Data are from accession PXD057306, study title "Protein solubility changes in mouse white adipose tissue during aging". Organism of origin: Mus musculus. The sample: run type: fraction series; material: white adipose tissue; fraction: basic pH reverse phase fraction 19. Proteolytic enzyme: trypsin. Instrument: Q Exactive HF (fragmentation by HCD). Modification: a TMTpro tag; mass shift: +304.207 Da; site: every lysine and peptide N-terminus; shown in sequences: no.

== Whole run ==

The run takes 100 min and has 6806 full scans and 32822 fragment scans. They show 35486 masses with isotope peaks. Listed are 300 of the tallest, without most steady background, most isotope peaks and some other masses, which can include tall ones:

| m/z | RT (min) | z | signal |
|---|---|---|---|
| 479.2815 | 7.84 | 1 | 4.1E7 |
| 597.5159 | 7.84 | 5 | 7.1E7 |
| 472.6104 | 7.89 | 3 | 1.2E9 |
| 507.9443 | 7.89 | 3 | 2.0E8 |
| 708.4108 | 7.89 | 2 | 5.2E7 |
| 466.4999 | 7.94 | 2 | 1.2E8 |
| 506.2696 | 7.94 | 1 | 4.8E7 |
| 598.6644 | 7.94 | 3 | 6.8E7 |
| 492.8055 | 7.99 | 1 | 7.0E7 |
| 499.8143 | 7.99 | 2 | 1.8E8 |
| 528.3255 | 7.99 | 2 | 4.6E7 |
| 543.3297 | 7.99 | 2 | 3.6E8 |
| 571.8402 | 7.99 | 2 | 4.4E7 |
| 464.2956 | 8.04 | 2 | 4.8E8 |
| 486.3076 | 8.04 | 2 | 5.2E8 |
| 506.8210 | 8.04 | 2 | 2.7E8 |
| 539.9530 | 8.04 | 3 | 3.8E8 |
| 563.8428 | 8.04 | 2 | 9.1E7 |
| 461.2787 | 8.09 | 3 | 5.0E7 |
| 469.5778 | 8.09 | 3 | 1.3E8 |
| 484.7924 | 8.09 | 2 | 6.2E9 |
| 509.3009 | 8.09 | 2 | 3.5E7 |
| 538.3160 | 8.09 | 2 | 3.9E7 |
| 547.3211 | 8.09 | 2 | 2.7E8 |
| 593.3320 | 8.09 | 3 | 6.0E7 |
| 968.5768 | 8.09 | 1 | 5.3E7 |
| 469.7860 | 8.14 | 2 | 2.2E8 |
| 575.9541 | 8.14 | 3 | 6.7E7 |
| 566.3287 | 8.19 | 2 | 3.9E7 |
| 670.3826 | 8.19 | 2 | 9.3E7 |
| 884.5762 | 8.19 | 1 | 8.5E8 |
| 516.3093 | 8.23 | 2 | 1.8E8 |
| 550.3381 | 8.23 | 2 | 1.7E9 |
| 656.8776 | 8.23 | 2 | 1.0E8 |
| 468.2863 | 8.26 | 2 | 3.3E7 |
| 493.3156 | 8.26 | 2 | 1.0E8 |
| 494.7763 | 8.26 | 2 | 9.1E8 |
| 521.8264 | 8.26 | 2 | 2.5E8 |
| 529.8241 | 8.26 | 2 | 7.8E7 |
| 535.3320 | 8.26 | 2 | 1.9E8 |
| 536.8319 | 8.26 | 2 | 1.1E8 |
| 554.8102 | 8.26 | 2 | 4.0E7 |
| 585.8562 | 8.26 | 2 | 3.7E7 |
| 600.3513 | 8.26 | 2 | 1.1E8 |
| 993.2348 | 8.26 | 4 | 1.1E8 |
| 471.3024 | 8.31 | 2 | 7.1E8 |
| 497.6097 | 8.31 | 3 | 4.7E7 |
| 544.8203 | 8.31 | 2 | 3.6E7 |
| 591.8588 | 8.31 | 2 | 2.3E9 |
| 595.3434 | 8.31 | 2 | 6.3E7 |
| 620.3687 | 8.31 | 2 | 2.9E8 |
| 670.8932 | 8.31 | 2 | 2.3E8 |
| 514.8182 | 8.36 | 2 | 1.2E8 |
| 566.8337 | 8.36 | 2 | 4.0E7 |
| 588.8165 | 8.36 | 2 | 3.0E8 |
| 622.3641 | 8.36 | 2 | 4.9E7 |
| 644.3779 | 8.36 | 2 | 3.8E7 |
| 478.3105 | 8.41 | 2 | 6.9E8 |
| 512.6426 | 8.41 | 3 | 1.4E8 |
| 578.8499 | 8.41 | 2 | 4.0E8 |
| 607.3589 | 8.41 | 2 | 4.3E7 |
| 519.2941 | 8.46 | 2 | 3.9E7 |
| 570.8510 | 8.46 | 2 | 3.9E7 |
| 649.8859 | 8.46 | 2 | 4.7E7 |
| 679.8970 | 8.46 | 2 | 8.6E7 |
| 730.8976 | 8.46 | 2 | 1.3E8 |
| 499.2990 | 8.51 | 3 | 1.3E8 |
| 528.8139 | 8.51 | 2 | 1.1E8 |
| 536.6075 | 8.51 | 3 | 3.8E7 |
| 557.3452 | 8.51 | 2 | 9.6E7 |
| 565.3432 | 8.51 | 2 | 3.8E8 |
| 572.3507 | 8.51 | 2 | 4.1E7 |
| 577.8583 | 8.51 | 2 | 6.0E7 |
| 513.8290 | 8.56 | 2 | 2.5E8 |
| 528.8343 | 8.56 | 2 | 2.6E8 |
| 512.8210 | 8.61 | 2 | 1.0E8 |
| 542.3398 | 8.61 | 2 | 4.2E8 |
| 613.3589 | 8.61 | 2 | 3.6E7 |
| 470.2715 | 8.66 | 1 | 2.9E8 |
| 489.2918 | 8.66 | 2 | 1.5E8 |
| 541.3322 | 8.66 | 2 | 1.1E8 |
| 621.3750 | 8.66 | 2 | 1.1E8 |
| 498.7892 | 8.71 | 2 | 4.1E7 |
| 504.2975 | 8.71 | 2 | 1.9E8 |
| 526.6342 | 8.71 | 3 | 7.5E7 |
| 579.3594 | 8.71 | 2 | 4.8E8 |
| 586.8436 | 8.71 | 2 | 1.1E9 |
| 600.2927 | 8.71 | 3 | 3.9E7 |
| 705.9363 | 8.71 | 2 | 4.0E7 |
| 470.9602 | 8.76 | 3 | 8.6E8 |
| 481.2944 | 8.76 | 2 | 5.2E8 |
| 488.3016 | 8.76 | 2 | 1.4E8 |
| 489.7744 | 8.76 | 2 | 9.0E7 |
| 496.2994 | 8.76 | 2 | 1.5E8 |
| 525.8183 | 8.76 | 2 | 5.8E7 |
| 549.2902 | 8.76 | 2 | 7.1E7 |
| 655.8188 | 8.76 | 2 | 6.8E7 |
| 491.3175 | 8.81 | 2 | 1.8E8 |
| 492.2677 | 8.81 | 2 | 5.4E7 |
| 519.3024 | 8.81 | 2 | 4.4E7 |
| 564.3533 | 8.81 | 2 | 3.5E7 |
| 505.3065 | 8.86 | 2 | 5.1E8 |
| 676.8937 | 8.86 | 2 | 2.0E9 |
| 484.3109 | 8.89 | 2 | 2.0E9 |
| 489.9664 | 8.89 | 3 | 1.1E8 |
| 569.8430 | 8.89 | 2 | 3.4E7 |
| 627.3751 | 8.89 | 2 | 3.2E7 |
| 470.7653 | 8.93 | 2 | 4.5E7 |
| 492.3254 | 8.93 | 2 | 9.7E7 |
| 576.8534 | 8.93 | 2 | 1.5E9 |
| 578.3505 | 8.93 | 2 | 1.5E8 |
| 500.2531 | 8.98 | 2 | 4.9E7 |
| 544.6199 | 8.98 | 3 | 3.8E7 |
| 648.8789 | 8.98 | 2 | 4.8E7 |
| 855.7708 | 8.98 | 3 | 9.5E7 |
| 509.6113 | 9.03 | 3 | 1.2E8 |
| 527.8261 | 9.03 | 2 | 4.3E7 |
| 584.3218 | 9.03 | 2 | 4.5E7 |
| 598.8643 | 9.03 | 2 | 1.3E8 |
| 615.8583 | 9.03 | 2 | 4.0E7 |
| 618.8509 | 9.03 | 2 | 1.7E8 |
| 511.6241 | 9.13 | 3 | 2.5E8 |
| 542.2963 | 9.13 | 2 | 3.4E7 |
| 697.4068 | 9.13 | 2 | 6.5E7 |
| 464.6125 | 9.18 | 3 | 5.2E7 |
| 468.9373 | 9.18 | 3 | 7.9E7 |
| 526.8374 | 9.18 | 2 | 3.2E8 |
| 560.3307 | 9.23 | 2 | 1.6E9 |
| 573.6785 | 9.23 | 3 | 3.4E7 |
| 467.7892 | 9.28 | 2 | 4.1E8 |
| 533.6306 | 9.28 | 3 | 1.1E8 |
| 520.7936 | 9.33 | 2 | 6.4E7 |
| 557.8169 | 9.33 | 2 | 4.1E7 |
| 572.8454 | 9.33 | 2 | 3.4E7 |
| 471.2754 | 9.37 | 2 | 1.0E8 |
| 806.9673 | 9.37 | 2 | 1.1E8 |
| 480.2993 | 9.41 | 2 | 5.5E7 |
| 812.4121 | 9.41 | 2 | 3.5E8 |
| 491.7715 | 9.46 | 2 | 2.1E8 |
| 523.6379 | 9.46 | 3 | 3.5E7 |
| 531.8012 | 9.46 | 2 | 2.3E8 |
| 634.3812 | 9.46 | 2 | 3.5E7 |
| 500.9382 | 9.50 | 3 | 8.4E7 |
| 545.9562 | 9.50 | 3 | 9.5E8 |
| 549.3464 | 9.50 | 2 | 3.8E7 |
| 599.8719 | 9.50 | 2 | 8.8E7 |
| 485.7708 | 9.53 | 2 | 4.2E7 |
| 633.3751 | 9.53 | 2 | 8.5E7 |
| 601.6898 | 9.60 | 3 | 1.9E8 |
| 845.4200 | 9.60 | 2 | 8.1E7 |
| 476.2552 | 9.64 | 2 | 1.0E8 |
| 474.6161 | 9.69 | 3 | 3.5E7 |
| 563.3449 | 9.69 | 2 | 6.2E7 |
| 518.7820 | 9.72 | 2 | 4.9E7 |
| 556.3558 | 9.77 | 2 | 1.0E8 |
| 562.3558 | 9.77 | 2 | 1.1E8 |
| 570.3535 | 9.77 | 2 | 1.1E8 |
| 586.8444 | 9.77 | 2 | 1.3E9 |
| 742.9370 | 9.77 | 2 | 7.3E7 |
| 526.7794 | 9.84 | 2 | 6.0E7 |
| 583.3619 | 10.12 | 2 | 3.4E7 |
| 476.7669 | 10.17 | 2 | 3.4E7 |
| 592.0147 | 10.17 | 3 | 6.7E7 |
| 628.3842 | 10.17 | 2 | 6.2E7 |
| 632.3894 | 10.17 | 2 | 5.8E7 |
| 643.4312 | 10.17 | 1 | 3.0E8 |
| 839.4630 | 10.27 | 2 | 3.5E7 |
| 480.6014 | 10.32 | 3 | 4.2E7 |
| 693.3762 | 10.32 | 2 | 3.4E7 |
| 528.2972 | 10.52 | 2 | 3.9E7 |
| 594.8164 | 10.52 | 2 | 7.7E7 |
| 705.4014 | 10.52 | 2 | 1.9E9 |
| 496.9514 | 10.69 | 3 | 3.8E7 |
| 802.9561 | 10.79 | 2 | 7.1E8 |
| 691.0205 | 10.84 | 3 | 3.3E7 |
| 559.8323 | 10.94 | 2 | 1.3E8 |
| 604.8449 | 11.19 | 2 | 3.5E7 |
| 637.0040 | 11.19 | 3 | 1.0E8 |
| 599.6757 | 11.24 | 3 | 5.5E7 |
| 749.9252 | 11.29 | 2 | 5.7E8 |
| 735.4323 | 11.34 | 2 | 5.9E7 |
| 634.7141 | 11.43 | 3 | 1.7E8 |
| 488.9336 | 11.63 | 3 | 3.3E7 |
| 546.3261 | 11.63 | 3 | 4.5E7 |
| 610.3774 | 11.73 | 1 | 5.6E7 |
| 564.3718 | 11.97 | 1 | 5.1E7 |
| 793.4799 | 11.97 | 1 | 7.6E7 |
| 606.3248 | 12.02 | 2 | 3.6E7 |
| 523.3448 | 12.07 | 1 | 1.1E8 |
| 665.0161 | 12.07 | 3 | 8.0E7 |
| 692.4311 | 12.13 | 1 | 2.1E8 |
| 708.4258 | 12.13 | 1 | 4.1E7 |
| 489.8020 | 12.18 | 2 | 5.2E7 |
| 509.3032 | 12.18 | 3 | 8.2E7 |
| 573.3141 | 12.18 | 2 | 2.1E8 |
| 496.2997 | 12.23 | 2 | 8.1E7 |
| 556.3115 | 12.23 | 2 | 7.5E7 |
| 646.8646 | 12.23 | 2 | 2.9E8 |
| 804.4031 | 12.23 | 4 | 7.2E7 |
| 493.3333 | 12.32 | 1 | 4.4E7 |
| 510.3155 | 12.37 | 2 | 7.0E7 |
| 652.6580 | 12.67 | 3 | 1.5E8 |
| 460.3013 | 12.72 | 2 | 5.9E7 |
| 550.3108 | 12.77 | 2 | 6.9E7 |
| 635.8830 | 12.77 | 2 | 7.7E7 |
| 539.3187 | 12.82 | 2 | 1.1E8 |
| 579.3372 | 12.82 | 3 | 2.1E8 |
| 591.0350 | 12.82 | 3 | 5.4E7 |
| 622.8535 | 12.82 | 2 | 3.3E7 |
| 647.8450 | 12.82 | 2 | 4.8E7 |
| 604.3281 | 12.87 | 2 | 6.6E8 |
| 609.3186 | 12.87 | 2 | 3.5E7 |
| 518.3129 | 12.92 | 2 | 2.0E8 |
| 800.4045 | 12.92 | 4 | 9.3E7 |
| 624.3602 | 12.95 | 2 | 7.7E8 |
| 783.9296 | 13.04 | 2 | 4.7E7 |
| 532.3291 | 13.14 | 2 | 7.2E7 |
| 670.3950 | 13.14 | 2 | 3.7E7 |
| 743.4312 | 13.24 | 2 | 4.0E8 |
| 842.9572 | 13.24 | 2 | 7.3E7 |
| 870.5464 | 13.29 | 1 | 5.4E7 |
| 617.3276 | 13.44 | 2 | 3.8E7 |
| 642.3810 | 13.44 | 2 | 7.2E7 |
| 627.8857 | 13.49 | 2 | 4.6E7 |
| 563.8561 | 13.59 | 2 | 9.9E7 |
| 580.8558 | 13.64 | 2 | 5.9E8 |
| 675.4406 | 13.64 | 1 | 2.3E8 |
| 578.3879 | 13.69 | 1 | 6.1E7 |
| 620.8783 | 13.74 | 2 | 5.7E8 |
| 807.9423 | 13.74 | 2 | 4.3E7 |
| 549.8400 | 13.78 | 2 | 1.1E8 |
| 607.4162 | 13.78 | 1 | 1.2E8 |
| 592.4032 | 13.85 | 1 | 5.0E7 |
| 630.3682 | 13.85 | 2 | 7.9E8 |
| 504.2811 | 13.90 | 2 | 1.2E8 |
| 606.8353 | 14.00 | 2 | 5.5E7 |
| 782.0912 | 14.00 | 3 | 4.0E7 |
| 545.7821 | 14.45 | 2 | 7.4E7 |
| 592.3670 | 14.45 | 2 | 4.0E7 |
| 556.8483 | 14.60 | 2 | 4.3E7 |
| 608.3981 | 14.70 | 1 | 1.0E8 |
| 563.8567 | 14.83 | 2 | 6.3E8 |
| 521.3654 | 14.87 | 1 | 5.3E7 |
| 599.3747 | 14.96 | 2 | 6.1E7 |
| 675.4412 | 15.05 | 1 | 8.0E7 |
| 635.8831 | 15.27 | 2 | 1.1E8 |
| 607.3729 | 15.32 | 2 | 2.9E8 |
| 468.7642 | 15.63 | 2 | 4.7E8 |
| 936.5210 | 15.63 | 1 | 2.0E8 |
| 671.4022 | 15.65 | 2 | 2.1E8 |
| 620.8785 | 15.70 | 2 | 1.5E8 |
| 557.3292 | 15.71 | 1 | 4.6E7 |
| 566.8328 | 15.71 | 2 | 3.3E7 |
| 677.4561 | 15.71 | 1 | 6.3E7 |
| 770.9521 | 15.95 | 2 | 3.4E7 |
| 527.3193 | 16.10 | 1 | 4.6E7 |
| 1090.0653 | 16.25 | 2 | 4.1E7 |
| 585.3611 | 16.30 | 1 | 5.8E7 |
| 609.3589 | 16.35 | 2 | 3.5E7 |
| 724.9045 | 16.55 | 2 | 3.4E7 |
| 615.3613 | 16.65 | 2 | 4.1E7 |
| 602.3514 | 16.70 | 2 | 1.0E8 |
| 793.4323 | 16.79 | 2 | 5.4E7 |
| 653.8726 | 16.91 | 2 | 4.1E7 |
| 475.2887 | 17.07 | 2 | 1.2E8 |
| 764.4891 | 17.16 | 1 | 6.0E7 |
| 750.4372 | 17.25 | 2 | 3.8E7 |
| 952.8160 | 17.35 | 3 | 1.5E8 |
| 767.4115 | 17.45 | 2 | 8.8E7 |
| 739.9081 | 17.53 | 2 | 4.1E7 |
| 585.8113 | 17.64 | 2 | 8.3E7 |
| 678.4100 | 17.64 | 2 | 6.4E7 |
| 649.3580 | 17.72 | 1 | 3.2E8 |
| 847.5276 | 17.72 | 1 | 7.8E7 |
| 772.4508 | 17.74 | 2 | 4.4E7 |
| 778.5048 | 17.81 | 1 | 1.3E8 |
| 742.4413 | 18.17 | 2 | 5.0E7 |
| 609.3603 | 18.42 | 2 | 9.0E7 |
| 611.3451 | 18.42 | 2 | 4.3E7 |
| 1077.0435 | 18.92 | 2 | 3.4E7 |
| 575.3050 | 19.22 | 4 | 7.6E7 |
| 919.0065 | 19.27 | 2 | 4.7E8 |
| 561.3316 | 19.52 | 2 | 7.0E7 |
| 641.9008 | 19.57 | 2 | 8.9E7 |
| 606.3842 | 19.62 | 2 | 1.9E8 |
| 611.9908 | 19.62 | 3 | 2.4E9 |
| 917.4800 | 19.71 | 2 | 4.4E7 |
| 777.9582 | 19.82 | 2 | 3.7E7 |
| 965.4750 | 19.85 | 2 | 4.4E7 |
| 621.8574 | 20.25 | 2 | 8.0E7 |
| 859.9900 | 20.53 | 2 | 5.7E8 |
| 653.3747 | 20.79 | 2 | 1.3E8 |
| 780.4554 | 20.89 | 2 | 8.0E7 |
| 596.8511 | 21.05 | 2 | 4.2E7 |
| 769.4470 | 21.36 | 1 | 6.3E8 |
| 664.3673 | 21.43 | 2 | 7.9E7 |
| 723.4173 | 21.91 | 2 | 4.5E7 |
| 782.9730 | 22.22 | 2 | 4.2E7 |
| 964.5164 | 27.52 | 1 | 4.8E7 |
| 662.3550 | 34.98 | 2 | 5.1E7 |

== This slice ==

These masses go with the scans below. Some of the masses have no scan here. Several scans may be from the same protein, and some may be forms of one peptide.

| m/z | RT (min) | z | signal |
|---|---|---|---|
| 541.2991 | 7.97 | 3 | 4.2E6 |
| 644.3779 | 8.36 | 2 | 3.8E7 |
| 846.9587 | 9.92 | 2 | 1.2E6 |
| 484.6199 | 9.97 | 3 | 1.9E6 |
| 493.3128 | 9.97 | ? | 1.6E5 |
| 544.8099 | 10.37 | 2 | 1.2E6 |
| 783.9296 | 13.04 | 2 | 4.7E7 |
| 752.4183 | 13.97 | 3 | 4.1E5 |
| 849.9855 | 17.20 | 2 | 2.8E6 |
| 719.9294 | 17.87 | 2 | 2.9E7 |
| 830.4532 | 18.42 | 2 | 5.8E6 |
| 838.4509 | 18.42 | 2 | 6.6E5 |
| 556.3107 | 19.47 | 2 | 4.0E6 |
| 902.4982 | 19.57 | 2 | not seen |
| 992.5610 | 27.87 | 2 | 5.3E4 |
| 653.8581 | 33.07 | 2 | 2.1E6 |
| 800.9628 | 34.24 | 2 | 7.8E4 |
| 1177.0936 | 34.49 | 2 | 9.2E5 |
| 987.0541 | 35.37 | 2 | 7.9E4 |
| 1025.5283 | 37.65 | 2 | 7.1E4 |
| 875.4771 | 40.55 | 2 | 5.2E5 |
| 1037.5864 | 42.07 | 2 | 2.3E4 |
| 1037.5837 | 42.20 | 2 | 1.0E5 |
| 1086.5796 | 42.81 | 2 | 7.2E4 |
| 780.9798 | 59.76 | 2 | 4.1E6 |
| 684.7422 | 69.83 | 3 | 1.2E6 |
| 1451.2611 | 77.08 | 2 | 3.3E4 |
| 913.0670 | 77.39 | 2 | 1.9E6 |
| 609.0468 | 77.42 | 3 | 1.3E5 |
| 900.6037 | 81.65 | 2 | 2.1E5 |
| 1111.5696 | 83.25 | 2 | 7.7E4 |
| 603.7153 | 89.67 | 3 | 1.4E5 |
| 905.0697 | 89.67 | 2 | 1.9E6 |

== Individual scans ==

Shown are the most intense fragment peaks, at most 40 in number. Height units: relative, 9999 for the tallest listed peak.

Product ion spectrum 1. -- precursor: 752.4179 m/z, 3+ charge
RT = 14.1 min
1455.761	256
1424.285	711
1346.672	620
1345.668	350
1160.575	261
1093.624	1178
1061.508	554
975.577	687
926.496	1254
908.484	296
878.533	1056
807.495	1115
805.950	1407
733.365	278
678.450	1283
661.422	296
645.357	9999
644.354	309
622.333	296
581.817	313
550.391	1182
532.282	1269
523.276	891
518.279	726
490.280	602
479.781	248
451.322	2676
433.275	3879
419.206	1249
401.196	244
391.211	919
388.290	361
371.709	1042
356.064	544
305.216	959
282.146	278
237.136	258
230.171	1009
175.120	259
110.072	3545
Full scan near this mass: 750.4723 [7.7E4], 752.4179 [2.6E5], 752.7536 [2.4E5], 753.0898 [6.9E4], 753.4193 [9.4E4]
Annotation: 451.322 y1, 550.391 y2, 678.450 y3, 807.495 y4, 878.533 y5, 1093.624 y7, 805.950 y12++, 433.275 b1, 645.357 b3, 926.496 b6, 532.282 b7++, 581.817 b8++, 661.422 y3-NH3, 908.484 b6-H2O, 523.276 b7-H2O++, 237.136 internal HV, 282.146 internal PPS, 419.206 internal PPSH, 518.279 internal PPSHV, 110.072 imm H, 305.216 intact tag
Top hit: QPDPPSHVSQAEQVK [almost certain]

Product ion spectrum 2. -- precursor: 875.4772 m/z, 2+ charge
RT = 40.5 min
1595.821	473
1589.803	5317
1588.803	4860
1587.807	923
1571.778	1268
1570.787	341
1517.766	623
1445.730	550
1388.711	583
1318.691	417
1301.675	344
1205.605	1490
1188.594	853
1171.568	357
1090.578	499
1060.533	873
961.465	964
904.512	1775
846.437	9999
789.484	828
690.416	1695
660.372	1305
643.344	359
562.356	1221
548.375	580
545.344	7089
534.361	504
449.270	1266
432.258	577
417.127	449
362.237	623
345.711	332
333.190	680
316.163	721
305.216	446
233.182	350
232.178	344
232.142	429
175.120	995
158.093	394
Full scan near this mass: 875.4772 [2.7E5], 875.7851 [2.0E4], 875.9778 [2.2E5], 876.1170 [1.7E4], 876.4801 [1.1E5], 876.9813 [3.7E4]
Annotation: 175.120 y1, 232.142 y2, 333.190 y3, 432.258 y4, 545.344 y5, 660.372 y6, 846.437 y8, 961.465 y9, 1060.533 y10, 1188.594 y11, 1301.675 y12, 1388.711 y13, 362.237 b1, 449.270 b2, 562.356 b3, 690.416 b4, 789.484 b5, 904.512 b6, 1090.578 b8, 1205.605 b9, 1318.691 b10, 158.093 y1-NH3, 316.163 y3-NH3, 643.344 y6-NH3, 1171.568 y11-NH3, 534.361 a3, 417.127 internal DGED, 305.216 intact tag
Top hit: GSIQVDGEDLVTGR [almost certain]

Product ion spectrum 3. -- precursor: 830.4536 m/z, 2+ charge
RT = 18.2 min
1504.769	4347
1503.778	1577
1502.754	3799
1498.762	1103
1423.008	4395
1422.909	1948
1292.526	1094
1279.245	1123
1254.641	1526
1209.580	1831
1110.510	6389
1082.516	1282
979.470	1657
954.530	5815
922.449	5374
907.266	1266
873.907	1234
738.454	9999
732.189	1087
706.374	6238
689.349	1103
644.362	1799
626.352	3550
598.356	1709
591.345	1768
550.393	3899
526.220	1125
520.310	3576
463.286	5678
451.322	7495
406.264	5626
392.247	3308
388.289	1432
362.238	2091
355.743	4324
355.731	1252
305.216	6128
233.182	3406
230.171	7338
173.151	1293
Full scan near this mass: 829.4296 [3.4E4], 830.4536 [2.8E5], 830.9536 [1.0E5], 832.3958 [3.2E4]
Annotation: 451.322 y1, 550.393 y2, 738.454 y4, 954.530 y6, 1254.641 y9, 406.264 b1, 520.310 b2, 591.345 b3, 706.374 b4, 922.449 b6, 979.470 b7, 1110.510 b8, 1209.580 b9, 689.349 b4-NH3, 1082.516 a8, 305.216 intact tag
Top hit: TNADTDGMVK [almost certain]

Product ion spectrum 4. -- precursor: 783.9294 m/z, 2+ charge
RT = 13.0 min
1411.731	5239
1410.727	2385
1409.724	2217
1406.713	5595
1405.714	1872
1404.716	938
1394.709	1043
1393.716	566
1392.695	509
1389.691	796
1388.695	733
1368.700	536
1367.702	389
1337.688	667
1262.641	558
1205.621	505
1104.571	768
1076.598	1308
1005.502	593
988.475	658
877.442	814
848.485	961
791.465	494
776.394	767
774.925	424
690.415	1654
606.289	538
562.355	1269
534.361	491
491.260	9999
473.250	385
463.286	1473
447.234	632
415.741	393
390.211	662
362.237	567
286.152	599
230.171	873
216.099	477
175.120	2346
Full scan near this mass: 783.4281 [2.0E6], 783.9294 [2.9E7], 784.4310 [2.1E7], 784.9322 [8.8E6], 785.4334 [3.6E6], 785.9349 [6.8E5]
Annotation: 175.120 y1, 390.211 y3, 491.260 y4, 606.289 y5, 776.394 y7, 877.442 y8, 1005.502 y9, 1104.571 y10, 1205.621 y11, 362.237 b1, 463.286 b2, 562.355 b3, 690.415 b4, 791.465 b5, 848.485 b6, 1076.598 b8, 286.152 y2-NH3, 473.250 y4-H2O, 988.475 y9-NH3, 534.361 a3, 774.925 precursor-H2O++, 216.099 internal SQ
Top hit: GTVQTGLDTSQR [almost certain]

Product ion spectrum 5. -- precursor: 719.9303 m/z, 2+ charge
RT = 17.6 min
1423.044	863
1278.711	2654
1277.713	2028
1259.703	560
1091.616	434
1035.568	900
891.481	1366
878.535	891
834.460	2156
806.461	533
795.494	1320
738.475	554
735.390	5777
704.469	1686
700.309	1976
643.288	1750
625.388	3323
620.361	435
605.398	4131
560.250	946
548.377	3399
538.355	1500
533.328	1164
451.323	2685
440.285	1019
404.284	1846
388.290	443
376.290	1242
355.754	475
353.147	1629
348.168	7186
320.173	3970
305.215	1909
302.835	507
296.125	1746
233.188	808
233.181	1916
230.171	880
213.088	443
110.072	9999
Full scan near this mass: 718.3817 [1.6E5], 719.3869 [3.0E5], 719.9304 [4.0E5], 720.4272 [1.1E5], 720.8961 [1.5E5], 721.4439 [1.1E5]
Annotation: 451.323 y1, 548.377 y2, 605.398 y3, 704.469 y4, 1035.568 y7, 404.284 b1, 533.328 b2, 620.361 b3, 735.390 b4, 834.460 b5, 891.481 b6, 376.290 a1, 806.461 a5, 305.215 intact tag
Top hit: VESDVGPK [almost certain]

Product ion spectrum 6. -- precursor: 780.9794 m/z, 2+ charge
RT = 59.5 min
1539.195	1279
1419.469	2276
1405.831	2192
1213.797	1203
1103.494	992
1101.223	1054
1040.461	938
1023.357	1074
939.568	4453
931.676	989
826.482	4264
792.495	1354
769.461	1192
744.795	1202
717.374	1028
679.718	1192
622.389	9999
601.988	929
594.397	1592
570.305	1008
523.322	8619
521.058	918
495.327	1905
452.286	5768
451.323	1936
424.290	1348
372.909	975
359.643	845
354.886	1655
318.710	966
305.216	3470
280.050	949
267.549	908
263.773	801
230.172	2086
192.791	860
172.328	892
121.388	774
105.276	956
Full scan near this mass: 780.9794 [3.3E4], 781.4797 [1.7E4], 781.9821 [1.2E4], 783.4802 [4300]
Annotation: 451.323 y1, 792.495 y5, 452.286 b1, 523.322 b2, 622.389 b3, 769.461 b4, 826.482 b5, 939.568 b6, 424.290 a1, 495.327 a2, 594.397 a3, 305.216 intact tag
Top hit: FAVFGLGNK [almost certain]

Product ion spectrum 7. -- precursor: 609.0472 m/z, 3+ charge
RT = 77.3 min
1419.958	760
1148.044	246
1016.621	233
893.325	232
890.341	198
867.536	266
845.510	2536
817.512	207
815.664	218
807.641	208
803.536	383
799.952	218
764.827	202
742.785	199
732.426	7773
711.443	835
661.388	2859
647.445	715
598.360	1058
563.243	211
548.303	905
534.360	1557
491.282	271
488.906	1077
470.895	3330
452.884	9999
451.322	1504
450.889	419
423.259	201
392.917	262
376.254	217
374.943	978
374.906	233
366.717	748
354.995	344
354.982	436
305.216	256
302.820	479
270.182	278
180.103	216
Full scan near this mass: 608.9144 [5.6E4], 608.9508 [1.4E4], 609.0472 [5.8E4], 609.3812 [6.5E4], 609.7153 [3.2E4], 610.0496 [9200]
Annotation: 451.322 y1, 598.360 y2, 711.443 y3, 867.536 y5, 376.254 b1, 491.282 b2, 548.303 b3, 661.388 b4, 732.426 b5, 845.510 b6, 534.360 y2-CH4SO, 647.445 y3-CH4SO, 803.536 y5-CH4SO, 817.512 a6, 270.182 internal LGV, 305.216 intact tag
Top hit: ADGLAILGVLM[+15.9949]K [almost certain]

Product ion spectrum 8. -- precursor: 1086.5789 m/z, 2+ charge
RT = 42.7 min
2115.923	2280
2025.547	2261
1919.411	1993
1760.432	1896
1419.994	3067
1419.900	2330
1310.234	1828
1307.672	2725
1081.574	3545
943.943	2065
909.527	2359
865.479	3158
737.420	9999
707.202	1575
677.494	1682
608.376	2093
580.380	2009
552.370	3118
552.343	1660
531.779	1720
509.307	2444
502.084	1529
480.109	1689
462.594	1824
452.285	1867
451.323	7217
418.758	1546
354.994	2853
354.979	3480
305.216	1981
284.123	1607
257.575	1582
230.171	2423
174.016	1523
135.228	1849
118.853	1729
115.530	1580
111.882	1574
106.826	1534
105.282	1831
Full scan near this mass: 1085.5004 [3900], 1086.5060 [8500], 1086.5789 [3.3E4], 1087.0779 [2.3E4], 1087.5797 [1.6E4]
Annotation: 451.323 y1, 552.370 y2, 909.527 y5, 1081.574 y7, 1307.672 y9, 452.285 b1, 509.307 b2, 608.376 b3, 737.420 b4, 865.479 b5, 580.380 a3, 305.216 intact tag
Top hit: FGVEQPEGDEDLTK [almost certain]

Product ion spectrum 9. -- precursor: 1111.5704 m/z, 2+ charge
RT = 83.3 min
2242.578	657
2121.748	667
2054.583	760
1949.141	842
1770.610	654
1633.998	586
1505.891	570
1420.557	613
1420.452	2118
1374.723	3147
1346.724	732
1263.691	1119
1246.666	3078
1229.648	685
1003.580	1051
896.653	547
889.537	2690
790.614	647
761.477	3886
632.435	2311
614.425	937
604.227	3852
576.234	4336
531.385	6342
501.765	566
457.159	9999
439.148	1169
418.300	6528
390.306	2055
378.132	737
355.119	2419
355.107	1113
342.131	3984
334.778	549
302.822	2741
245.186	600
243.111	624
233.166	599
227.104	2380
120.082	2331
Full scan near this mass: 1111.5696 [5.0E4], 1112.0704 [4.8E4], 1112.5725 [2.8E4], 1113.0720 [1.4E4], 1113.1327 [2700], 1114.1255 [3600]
Annotation: 245.186 y2, 418.300 b1, 531.385 b2, 632.435 b3, 761.477 b4, 889.537 b5, 1003.580 b6, 1246.666 b8, 1374.723 b9, 614.425 b3-H2O, 1229.648 b8-NH3, 390.306 a1, 1346.724 a9, 227.104 internal PE, 243.111 internal QN, 342.131 internal PED, 378.132 internal DDF, 457.159 internal PEDD, 604.227 internal PEDDF, 120.082 imm F
Top hit: ILTEQNQDQPEDDFII [almost certain]

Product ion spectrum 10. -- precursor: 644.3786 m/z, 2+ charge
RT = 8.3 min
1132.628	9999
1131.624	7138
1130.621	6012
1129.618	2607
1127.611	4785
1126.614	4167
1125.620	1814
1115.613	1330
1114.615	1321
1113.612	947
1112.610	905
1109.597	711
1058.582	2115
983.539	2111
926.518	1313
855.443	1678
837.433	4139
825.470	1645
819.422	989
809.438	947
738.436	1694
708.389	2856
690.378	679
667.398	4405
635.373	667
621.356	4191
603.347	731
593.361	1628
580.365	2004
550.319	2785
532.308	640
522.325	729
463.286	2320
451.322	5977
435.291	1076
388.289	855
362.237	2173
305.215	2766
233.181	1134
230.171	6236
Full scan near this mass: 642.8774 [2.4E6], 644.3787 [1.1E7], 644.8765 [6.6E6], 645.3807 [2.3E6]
Annotation: 451.322 y1, 580.365 y2, 667.398 y3, 738.436 y4, 825.470 y5, 926.518 y6, 362.237 b1, 463.286 b2, 550.319 b3, 621.356 b4, 708.389 b5, 837.433 b6, 532.308 b3-H2O, 603.347 b4-H2O, 690.378 b5-H2O, 819.422 b6-H2O, 435.291 a2, 522.325 a3, 593.361 a4, 809.438 a6, 635.373 precursor-H2O++, 305.215 intact tag
Top hit: GTSASEK [almost certain]

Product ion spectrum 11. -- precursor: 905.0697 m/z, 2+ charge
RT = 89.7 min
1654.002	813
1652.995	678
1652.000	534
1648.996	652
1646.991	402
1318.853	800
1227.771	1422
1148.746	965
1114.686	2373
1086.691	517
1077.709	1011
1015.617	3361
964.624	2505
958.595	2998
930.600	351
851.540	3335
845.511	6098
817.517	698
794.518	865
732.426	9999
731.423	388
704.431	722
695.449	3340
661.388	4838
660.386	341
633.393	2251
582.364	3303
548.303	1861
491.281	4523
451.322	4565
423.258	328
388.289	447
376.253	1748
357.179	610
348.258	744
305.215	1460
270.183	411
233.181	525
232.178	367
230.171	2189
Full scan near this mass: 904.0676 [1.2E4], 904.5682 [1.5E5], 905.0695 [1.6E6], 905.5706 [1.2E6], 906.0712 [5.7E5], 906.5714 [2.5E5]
Relative to scan 7, this peptide measures about 15.99 Da lighter. Recurring here: scan 7's b1, b2, b3, b4, b5, b6 and y1. Moved by the same mass: that scan's y2 to 582.364, y3 to 695.449, y5 to 851.540.
Annotation: 451.322 y1, 582.364 y2, 695.449 y3, 794.518 y4, 851.540 y5, 964.624 y6, 1077.709 y7, 1148.746 y8, 1318.853 y10, 376.253 b1, 491.281 b2, 548.303 b3, 661.388 b4, 732.426 b5, 845.511 b6, 958.595 b7, 1015.617 b8, 1114.686 b9, 1227.771 b10, 348.258 a1, 633.393 a4, 704.431 a5, 817.517 a6, 930.600 a7, 1086.691 a9, 270.183 internal LGV, 357.179 internal DGLA, 305.215 intact tag
Top hit: ADGLAILGVLMK [almost certain]

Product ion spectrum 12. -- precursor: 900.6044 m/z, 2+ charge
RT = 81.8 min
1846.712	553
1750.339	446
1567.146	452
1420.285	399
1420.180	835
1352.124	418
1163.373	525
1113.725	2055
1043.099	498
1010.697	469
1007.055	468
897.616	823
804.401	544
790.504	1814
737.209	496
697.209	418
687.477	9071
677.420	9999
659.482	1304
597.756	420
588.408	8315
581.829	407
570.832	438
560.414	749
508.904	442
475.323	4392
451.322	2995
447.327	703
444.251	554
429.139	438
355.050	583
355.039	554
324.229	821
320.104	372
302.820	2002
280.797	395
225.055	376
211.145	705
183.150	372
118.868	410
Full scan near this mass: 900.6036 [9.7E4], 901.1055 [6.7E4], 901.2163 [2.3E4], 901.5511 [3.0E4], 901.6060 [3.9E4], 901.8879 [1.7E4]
Annotation: 451.322 y1, 677.420 y3, 790.504 y4, 1113.725 y7, 475.323 b2, 588.408 b3, 687.477 b4, 897.616 b6, 1010.697 b7, 447.327 a2, 560.414 a3, 659.482 a4, 183.150 internal PI-CO, 211.145 internal PI, 324.229 internal PIL
Top hit: GLLVPILLPEK [almost certain]

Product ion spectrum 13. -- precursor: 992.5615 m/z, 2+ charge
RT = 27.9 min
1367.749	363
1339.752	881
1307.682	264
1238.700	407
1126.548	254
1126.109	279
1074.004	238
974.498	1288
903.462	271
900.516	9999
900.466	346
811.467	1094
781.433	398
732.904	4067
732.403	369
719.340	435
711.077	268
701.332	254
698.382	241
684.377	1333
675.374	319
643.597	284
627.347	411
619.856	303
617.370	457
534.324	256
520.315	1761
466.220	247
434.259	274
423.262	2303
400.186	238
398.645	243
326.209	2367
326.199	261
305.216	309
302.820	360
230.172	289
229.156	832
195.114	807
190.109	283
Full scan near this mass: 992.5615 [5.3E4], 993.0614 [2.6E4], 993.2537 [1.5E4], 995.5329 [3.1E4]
Annotation: 229.156 y2, 326.209 y3, 423.262 y4, 520.315 y5, 617.370 y6, 434.259 b1, 1238.700 b6, 619.856 b6++, 1367.749 b7, 684.377 b7++, 732.904 b8++, 781.433 b9++, 675.374 b7-H2O++, 1339.752 a7, 195.114 internal PP, 305.216 intact tag
Top hit: ESNKGNEPPPPPL [almost certain]

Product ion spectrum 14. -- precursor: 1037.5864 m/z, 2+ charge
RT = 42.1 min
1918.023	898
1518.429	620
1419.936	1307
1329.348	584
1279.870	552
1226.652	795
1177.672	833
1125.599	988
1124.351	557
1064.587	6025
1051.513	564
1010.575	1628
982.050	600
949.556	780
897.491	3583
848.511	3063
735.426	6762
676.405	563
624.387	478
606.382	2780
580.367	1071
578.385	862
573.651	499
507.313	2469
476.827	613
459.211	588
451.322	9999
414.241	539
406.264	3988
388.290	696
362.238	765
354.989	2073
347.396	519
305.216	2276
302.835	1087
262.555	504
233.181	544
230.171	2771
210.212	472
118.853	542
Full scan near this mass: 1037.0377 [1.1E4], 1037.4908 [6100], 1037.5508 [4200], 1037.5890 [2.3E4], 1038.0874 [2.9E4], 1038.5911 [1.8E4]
Annotation: 451.322 y1, 580.367 y2, 897.491 y5, 1010.575 y6, 1125.599 y7, 1226.652 y8, 406.264 b1, 507.313 b2, 606.382 b3, 735.426 b4, 848.511 b5, 949.556 b6, 1064.587 b7, 1177.672 b8, 578.385 a3, 459.211 internal EITD, 305.216 intact tag
Top hit: TTVEITDISTEEK [almost certain]

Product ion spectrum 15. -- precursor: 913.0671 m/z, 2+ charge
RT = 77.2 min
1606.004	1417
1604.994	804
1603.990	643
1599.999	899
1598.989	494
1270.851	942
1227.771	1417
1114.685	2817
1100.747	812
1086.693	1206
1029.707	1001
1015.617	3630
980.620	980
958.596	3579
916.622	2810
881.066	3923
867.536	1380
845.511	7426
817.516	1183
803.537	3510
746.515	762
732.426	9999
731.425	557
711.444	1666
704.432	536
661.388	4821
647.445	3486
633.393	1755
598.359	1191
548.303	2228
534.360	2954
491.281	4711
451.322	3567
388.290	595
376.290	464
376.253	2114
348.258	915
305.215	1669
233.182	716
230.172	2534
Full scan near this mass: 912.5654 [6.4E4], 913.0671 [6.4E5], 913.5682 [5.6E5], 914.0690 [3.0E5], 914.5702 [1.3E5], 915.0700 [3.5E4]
Same neutral mass as scan 7, at another charge and at about the same time. Shared peaks include that scan's b3, b4, b5, b6, y1, y2, y3 and y5.
Annotation: 451.322 y1, 598.359 y2, 711.444 y3, 867.536 y5, 980.620 y6, 376.253 b1, 491.281 b2, 548.303 b3, 661.388 b4, 732.426 b5, 845.511 b6, 958.596 b7, 1015.617 b8, 1114.685 b9, 1227.771 b10, 534.360 y2-CH4SO, 647.445 y3-CH4SO, 746.515 y4-CH4SO, 803.537 y5-CH4SO, 916.622 y6-CH4SO, 1029.707 y7-CH4SO, 1100.747 y8-CH4SO, 1270.851 y10-CH4SO, 348.258 a1, 633.393 a4, 704.432 a5, 817.516 a6, 1086.693 a9, 881.066 precursor-CH4SO++, 305.215 intact tag
Top hit: ADGLAILGVLM[+15.9949]K [almost certain]

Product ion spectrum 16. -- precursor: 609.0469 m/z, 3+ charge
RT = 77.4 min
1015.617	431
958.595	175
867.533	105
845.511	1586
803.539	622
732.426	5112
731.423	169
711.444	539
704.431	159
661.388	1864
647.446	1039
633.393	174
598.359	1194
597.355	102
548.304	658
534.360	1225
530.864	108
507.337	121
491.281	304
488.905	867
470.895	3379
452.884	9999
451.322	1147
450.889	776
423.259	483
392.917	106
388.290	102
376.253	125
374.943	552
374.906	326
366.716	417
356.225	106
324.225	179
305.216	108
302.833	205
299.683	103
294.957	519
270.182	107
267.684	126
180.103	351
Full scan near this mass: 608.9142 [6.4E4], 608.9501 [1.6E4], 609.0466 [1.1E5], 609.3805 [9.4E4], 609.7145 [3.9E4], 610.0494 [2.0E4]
Same neutral mass as scan 15, in a different charge state and at about the same time. Shared peaks include scan 15's b5, b6, b7, b8, y1, y2, y3 and y5.
Annotation: 451.322 y1, 598.359 y2, 299.683 y2++, 711.444 y3, 356.225 y3++, 867.533 y5, 376.253 b1, 491.281 b2, 548.304 b3, 661.388 b4, 732.426 b5, 845.511 b6, 958.595 b7, 1015.617 b8, 534.360 y2-CH4SO, 267.684 y2-CH4SO++, 647.446 y3-CH4SO, 324.225 y3-CH4SO++, 803.539 y5-CH4SO, 633.393 a4, 704.431 a5, 270.182 internal LGV, 305.216 intact tag
Top hit: ADGLAILGVLM[+15.9949]K [almost certain]

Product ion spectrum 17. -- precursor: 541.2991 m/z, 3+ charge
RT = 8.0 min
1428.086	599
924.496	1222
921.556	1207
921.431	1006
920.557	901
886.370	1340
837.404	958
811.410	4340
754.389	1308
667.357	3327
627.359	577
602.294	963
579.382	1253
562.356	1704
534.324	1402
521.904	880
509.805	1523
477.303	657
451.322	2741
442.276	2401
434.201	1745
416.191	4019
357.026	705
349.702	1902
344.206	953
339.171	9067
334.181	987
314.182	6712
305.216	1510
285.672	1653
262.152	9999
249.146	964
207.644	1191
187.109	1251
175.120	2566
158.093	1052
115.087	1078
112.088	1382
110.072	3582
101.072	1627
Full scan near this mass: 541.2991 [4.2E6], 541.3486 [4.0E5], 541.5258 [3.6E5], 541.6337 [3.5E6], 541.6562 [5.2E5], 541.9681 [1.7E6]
Annotation: 175.120 y1, 924.496 y7, 442.276 b1, 285.672 b2++, 349.702 b3++, 158.093 y1-NH3, 101.072 imm Q, 110.072 imm H, 112.088 imm R-NH3, 305.216 intact tag
Top hit: HQQELLEHQR [highly likely]

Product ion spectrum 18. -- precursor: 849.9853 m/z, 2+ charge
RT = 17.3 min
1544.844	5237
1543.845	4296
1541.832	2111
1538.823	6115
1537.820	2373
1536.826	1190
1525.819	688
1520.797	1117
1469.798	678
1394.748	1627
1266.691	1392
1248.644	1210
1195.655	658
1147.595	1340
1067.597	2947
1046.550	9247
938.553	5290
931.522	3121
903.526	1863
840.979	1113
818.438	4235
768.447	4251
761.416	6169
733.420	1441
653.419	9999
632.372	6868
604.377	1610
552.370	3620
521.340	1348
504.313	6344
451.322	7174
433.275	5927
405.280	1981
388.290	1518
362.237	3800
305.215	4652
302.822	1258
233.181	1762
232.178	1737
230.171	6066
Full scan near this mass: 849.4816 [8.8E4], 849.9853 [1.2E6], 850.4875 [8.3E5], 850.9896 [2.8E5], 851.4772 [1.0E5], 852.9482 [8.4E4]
Annotation: 451.322 y1, 552.370 y2, 653.419 y3, 768.447 y4, 938.553 y6, 1067.597 y7, 1195.655 y8, 1266.691 y9, 362.237 b1, 433.275 b2, 504.313 b3, 632.372 b4, 761.416 b5, 818.438 b6, 931.522 b7, 1046.550 b8, 1147.595 b9, 1248.644 b10, 405.280 a2, 604.377 a4, 733.420 a5, 903.526 a7, 840.979 precursor-H2O++, 305.215 intact tag
Top hit: GAAQEGLDTTK [almost certain]

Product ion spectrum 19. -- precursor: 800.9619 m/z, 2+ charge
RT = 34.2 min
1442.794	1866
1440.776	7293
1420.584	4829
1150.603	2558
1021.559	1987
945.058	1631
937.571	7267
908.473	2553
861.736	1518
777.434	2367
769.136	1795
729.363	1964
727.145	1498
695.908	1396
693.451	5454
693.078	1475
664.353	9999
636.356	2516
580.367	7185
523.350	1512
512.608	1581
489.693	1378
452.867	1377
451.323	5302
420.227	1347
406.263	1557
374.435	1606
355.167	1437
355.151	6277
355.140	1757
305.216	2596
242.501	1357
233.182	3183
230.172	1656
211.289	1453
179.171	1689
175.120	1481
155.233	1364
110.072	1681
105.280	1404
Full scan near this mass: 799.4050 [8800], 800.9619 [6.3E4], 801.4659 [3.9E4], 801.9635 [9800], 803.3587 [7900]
Annotation: 451.323 y1, 580.367 y2, 693.451 y3, 937.571 y5, 406.263 b1, 664.353 b3, 908.473 b5, 1021.559 b6, 1150.603 b7, 636.356 a3, 305.216 intact tag
Top hit: TEEPFIEK [highly likely]

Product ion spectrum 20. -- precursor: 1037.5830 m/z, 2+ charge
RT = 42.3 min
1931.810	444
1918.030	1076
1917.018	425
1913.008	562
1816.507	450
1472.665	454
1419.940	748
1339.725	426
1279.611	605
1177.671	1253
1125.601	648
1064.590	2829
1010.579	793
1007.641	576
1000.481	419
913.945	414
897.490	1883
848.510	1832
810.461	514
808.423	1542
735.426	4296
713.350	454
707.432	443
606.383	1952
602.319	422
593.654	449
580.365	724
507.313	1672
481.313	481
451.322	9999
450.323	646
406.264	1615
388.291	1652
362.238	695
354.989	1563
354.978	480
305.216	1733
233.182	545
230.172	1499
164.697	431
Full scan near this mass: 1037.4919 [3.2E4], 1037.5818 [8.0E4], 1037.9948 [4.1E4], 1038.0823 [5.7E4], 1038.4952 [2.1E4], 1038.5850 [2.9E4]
The same precursor as scan 14 and at about the same time. Shared peaks include that scan's b5, b7, b8, y1, y2, y5, y6 and y7.
Annotation: 451.322 y1, 580.365 y2, 810.461 y4, 897.490 y5, 1010.579 y6, 1125.601 y7, 1339.725 y9, 406.264 b1, 507.313 b2, 606.383 b3, 735.426 b4, 848.510 b5, 1064.590 b7, 1177.671 b8, 707.432 a4, 305.216 intact tag
Top hit: TTVEITDISTEEK [almost certain]

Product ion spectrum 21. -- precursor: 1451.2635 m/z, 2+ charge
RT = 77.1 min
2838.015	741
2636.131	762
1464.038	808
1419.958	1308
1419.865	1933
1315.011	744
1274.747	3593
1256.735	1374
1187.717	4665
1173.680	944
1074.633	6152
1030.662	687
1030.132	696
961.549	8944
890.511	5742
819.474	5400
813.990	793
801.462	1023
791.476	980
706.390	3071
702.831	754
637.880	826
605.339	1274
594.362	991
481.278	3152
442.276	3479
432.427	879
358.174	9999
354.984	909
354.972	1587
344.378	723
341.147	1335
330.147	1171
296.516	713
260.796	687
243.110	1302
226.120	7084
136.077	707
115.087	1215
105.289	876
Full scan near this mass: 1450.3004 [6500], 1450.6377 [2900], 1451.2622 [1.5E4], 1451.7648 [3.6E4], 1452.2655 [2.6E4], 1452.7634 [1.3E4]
Annotation: 358.174 y3, 442.276 b1, 605.339 b2, 706.390 b3, 819.474 b4, 890.511 b5, 961.549 b6, 1074.633 b7, 1187.717 b8, 1274.747 b9, 243.110 y2-H2O, 341.147 y3-NH3, 801.462 b4-H2O, 1256.735 b9-H2O, 791.476 a4, 226.120 internal PQ, 136.077 imm Y
Top hit: HYTIAALLSPYSYSTTAVVSNPQN [highly likely]

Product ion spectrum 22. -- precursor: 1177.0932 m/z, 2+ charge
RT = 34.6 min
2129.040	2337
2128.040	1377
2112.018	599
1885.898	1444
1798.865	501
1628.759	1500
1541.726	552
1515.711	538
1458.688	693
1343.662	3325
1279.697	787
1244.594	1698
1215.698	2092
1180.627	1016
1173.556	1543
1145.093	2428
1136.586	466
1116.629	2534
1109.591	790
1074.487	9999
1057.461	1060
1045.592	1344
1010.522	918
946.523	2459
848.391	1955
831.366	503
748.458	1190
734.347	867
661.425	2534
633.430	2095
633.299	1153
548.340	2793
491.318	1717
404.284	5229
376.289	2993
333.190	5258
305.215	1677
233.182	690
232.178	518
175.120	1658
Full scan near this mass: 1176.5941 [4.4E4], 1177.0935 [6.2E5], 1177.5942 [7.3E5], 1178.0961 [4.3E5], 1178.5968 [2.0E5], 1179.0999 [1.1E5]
Annotation: 175.120 y1, 333.190 y3, 633.299 y6, 734.347 y7, 848.391 y8, 1074.487 y10, 1173.556 y11, 1244.594 y12, 1343.662 y13, 1458.688 y14, 404.284 b1, 491.318 b2, 548.340 b3, 661.425 b4, 748.458 b5, 1010.522 b7, 1109.591 b8, 1180.627 b9, 1279.697 b10, 831.366 y8-NH3, 1057.461 y10-NH3, 1541.726 y15-CH4SO, 1628.759 y16-CH4SO, 1798.865 y18-CH4SO, 1885.898 y19-CH4SO, 946.523 b7-CH4SO, 1045.592 b8-CH4SO, 1116.629 b9-CH4SO, 1215.698 b10-CH4SO, 376.289 a1, 633.430 a4, 1145.093 precursor-CH4SO++, 305.215 intact tag
Top hit: VSGISM[+15.9949]DVAVPENTGQDSAR [almost certain]

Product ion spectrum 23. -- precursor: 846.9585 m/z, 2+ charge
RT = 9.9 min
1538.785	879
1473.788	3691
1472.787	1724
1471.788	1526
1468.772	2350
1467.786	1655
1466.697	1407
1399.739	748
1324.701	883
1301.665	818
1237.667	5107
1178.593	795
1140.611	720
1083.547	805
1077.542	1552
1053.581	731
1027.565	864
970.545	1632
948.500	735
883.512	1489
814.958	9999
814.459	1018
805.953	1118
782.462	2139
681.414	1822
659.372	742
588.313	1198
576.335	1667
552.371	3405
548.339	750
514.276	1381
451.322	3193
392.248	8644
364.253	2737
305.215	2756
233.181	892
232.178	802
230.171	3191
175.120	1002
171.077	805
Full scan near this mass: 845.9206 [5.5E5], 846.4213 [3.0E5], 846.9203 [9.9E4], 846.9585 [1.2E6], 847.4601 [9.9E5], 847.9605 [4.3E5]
Annotation: 451.322 y1, 552.371 y2, 681.414 y3, 782.462 y4, 883.512 y5, 970.545 y6, 1301.665 y9, 392.248 b1, 576.335 b3, 1053.581 y7-CH4SO, 1140.611 y8-CH4SO, 1237.667 y9-CH4SO, 659.372 b4-CH4SO, 948.500 b7-CH4SO, 1077.542 b8-CH4SO, 1178.593 b9-CH4SO, 364.253 a1, 548.339 a3, 814.958 precursor-CH4SO++, 305.215 intact tag
Top hit: SPSM[+15.9949]STTETK [almost certain]

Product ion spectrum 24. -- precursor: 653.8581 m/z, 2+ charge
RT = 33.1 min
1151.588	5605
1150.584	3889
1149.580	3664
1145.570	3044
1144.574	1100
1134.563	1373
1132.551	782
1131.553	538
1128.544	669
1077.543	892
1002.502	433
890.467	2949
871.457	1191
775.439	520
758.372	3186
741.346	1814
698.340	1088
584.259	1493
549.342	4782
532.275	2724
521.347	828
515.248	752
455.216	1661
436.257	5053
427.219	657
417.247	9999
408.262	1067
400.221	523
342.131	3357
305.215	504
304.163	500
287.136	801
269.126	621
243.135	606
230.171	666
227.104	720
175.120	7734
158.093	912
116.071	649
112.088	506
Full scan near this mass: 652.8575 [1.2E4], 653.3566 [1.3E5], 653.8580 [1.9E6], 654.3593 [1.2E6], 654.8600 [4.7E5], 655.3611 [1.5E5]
Annotation: 175.120 y1, 304.163 y2, 417.247 y3, 532.275 y4, 758.372 y6, 871.457 y7, 436.257 b1, 549.342 b2, 775.439 b4, 890.467 b5, 158.093 y1-NH3, 287.136 y2-NH3, 400.221 y3-NH3, 515.248 y4-NH3, 741.346 y6-NH3, 408.262 a1, 521.347 a2, 227.104 internal PE, 243.135 internal LE, 342.131 internal PED, 455.216 internal IPED, 584.259 internal PEDLE, 112.088 imm R-NH3, 305.215 intact tag
Top hit: MIPEDLER [almost certain]

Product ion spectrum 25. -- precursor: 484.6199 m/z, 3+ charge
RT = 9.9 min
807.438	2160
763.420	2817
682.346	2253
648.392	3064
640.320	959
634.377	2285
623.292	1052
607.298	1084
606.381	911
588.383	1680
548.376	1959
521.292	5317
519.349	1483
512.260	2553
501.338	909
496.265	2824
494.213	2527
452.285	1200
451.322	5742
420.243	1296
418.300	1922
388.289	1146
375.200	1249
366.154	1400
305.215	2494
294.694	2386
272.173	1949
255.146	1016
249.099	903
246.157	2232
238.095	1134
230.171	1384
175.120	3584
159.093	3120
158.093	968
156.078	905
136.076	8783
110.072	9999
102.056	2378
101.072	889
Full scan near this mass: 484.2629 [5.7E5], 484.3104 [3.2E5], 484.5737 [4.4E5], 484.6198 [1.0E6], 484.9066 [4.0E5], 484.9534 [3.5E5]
Annotation: 451.322 y1, 588.383 y2, 294.694 y2++, 521.292 b2, 634.377 b3, 763.420 b4, 606.381 a3, 102.056 imm E, 110.072 imm H, 305.215 intact tag
Top hit: SEIETHK [highly likely]

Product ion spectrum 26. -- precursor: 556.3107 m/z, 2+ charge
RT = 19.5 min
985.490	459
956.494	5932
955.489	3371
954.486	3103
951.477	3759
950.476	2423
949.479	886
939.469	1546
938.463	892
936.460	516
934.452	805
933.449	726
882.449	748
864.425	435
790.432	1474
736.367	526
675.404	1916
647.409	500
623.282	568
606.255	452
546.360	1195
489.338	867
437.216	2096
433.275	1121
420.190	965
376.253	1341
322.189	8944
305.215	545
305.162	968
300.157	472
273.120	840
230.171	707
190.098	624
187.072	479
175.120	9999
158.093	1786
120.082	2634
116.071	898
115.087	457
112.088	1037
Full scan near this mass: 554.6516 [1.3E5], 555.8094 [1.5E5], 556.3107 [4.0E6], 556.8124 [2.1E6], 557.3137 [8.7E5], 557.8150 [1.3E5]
Annotation: 175.120 y1, 437.216 y3, 623.282 y5, 736.367 y6, 376.253 b1, 489.338 b2, 546.360 b3, 675.404 b4, 158.093 y1-NH3, 273.120 y2-NH3, 420.190 y3-NH3, 606.255 y5-NH3, 647.409 a4, 300.157 internal IGE, 112.088 imm R-NH3, 120.082 imm F, 305.215 intact tag
Top hit: AIGEFDR [more likely than not]; or LAADDFR [less likely]; or AIGEDFR [less likely]

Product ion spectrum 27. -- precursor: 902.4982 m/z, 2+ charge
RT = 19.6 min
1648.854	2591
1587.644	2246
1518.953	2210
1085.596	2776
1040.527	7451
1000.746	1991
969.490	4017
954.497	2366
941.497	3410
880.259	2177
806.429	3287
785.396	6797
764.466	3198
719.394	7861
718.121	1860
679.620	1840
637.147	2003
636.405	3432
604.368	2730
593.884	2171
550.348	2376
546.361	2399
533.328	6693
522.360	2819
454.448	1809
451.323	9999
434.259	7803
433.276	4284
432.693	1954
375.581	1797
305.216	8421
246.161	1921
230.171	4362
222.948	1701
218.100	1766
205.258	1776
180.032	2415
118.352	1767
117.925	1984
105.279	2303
Annotation: 451.323 y1, 522.360 y2, 636.405 y3, 764.466 y4, 1085.596 y7, 434.259 b1, 533.328 b2, 604.368 b3, 719.394 b4, 806.429 b5, 969.490 b6, 1040.527 b7, 941.497 a6, 305.216 intact tag
Top hit: EVADSYAQNAK [almost certain]

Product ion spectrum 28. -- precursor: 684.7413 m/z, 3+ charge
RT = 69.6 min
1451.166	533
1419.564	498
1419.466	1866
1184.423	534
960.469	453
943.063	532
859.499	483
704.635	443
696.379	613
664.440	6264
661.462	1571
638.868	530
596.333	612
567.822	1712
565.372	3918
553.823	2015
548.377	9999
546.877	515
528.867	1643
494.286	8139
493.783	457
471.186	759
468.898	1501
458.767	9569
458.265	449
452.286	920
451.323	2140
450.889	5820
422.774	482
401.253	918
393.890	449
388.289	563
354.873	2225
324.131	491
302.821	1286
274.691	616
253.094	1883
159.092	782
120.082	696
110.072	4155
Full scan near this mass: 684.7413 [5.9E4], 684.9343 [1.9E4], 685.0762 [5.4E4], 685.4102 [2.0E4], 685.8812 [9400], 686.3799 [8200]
Annotation: 451.323 y1, 548.377 y2, 274.691 y2++, 661.462 y3, 452.286 b1, 565.372 b2, 664.440 b3, 401.253 b4++, 458.767 b5++, 494.286 b6++, 567.822 b7++, 696.379 b9++, 253.094 internal HD, 324.131 internal HDA, 110.072 imm H, 120.082 imm F, 159.092 imm W
Top hit: FLVHDAFWALPK [almost certain]

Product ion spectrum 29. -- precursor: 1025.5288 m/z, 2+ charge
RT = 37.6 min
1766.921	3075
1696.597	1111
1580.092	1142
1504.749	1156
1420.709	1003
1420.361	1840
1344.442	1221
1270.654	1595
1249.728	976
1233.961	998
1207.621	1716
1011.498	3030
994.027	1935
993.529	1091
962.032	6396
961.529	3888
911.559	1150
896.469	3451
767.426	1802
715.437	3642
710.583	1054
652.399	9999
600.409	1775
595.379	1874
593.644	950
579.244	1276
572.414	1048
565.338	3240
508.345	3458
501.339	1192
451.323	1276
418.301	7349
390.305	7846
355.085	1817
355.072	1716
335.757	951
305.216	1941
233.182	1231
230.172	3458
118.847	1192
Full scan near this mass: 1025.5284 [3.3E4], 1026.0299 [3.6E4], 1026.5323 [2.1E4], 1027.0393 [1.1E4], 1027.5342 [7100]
Annotation: 451.323 y1, 508.345 y2, 595.379 y3, 652.399 y4, 767.426 y5, 896.469 y6, 1011.498 y7, 418.301 b1, 565.338 b2, 1207.621 y9-CH4SO, 501.339 b2-CH4SO, 600.409 b3-CH4SO, 715.437 b4-CH4SO, 390.305 a1, 993.529 precursor-CH4SO++, 305.216 intact tag, 994.027 precursor-CH4SO++ isotope
Top hit: IM[+15.9949]VDM[+15.9949]LDEDGSGK [almost certain]

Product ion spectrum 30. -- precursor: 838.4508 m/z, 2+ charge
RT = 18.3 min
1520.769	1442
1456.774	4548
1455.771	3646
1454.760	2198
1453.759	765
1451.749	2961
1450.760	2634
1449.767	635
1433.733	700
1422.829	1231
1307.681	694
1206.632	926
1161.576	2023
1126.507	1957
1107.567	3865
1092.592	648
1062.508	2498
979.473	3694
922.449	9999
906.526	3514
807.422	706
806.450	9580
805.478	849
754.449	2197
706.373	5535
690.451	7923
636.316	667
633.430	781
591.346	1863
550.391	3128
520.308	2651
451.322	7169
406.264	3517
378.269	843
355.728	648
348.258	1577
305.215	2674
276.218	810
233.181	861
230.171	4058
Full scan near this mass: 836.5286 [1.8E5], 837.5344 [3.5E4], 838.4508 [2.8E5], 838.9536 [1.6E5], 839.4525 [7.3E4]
Against scan 3, the neutral mass is about 15.99 Da heavier. Shared peaks include scan 3's b1, b2, b3, b4, b6, b7, y1 and y2. Shifted by that mass: that scan's b8 to 1126.507, y4 to 754.449.
Annotation: 451.322 y1, 550.391 y2, 754.449 y4, 406.264 b1, 520.308 b2, 591.346 b3, 706.373 b4, 807.422 b5, 922.449 b6, 979.473 b7, 1126.507 b8, 633.430 y3-CH4SO, 690.451 y4-CH4SO, 805.478 y5-CH4SO, 906.526 y6-CH4SO, 1092.592 y8-CH4SO, 1206.632 y9-CH4SO, 1062.508 b8-CH4SO, 1161.576 b9-CH4SO, 378.269 a1, 806.450 precursor-CH4SO++, 305.215 intact tag
Top hit: TNADTDGM[+15.9949]VK [almost certain]

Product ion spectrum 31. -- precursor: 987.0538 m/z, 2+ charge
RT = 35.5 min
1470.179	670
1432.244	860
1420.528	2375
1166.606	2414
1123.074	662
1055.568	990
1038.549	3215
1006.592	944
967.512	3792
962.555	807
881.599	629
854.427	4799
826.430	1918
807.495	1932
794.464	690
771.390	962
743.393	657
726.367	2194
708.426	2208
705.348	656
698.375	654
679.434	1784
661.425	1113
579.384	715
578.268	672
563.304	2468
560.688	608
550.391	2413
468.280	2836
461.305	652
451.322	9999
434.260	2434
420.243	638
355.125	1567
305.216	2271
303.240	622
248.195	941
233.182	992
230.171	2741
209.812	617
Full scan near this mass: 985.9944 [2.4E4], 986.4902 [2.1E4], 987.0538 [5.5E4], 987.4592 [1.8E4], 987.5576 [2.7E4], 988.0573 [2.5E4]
Annotation: 451.322 y1, 579.384 y2, 708.426 y3, 807.495 y4, 468.280 y5++, 1006.592 y6, 434.260 b1, 563.304 b2, 726.367 b3, 854.427 b4, 967.512 b5, 1038.549 b6, 1166.606 b7, 698.375 a3, 826.430 a4, 305.216 intact tag
Top hit: EEYQLAQVEQK [almost certain]

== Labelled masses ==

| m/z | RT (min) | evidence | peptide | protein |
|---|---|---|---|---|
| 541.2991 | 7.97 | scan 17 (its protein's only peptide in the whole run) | HQQELLEHQR | Hdac4 (rests on one peptide) |
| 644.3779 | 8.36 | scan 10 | GTSASEK | Csad |
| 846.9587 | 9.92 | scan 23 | SPSM[+15.9949]STTETK | Cast |
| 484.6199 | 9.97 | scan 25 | SEIETHK | Gvin1 |
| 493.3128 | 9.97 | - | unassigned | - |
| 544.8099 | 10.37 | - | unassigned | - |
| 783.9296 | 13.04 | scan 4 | GTVQTGLDTSQR | Plin4 |
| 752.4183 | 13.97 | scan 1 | QPDPPSHVSQAEQVK | Cast |
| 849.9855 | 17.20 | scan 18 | GAAQEGLDTTK | a variant or close relative of Plin4 |
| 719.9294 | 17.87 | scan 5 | VESDVGPK | Hspg2 |
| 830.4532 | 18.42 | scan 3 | TNADTDGMVK | Dld |
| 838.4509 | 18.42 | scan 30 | TNADTDGM[+15.9949]VK | Dld |
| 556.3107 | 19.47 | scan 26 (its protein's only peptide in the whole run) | AIGEFDR (uncertain) | Uap1, if the peptide is right (rests on one peptide) |
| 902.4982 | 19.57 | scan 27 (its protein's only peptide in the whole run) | EVADSYAQNAK | Steep1 (rests on one peptide) |
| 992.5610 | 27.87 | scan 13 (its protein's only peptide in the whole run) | ESNKGNEPPPPPL | Kcmf1 (rests on one peptide) |
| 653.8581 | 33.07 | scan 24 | MIPEDLER | Csad |
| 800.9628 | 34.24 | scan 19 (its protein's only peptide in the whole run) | TEEPFIEK | Spesp1 (rests on one peptide) |
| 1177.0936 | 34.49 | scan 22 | VSGISM[+15.9949]DVAVPENTGQDSAR | Hspg2 |
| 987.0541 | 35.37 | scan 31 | EEYQLAQVEQK | Ddx21 |
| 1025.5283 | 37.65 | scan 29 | IM[+15.9949]VDM[+15.9949]LDEDGSGK | Capn2 |
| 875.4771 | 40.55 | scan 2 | GSIQVDGEDLVTGR | Hspg2 |
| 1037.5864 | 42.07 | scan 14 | TTVEITDISTEEK | Gvin1 |
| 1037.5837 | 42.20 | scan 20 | TTVEITDISTEEK | Gvin1 |
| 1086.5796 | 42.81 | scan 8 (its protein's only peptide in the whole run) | FGVEQPEGDEDLTK | Polr2a (rests on one peptide) |
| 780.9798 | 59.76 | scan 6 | FAVFGLGNK | Por |
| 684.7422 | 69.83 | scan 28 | FLVHDAFWALPK | Hspg2 |
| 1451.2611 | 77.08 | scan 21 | HYTIAALLSPYSYSTTAVVSNPQN | Ttr |
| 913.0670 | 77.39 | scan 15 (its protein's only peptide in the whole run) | ADGLAILGVLM[+15.9949]K | Ca1 (rests on one peptide) |
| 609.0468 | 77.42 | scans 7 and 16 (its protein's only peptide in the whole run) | ADGLAILGVLM[+15.9949]K | Ca1 (rests on one peptide) |
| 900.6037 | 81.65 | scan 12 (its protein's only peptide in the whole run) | GLLVPILLPEK | Mpdu1 (rests on one peptide) |
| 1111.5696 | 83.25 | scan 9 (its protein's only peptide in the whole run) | ILTEQNQDQPEDDFII | Srgn (rests on one peptide) |
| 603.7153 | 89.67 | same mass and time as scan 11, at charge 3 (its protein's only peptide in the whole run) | ADGLAILGVLMK | Ca1 (rests on one peptide) |
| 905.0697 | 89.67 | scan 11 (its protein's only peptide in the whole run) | ADGLAILGVLMK | Ca1 (rests on one peptide) |

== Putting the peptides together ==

- Scans 1 and 23: 2 peptides of Calpastatin (Cast, P51125). These scans cover residues 81-90 and 382-396 of its 788 residues.
- Scans 2, 5, 22 and 28: 4 peptides of Basement membrane-specific heparan sulfate proteoglycan core protein (Hspg2, E9PZ16). These scans cover residues 589-600, 1102-1121, 2118-2125 and 4297-4310 of its 4383 residues.
- Scans 4 and 18: 2 peptides of Perilipin-4 (Plin4, O88492) or of its close relatives.
- Scans 10 and 24: 2 peptides of Cysteine sulfinic acid decarboxylase (Csad, Q9DBE0). These scans cover residues 36-42 and 219-226 of its 493 residues.
- Scans 14, 20 and 25: 2 peptides of Interferon-induced very large GTPase 1 (Gvin1, Q80SU7). These scans cover residues 761-773 and 1311-1317 of its 2427 residues.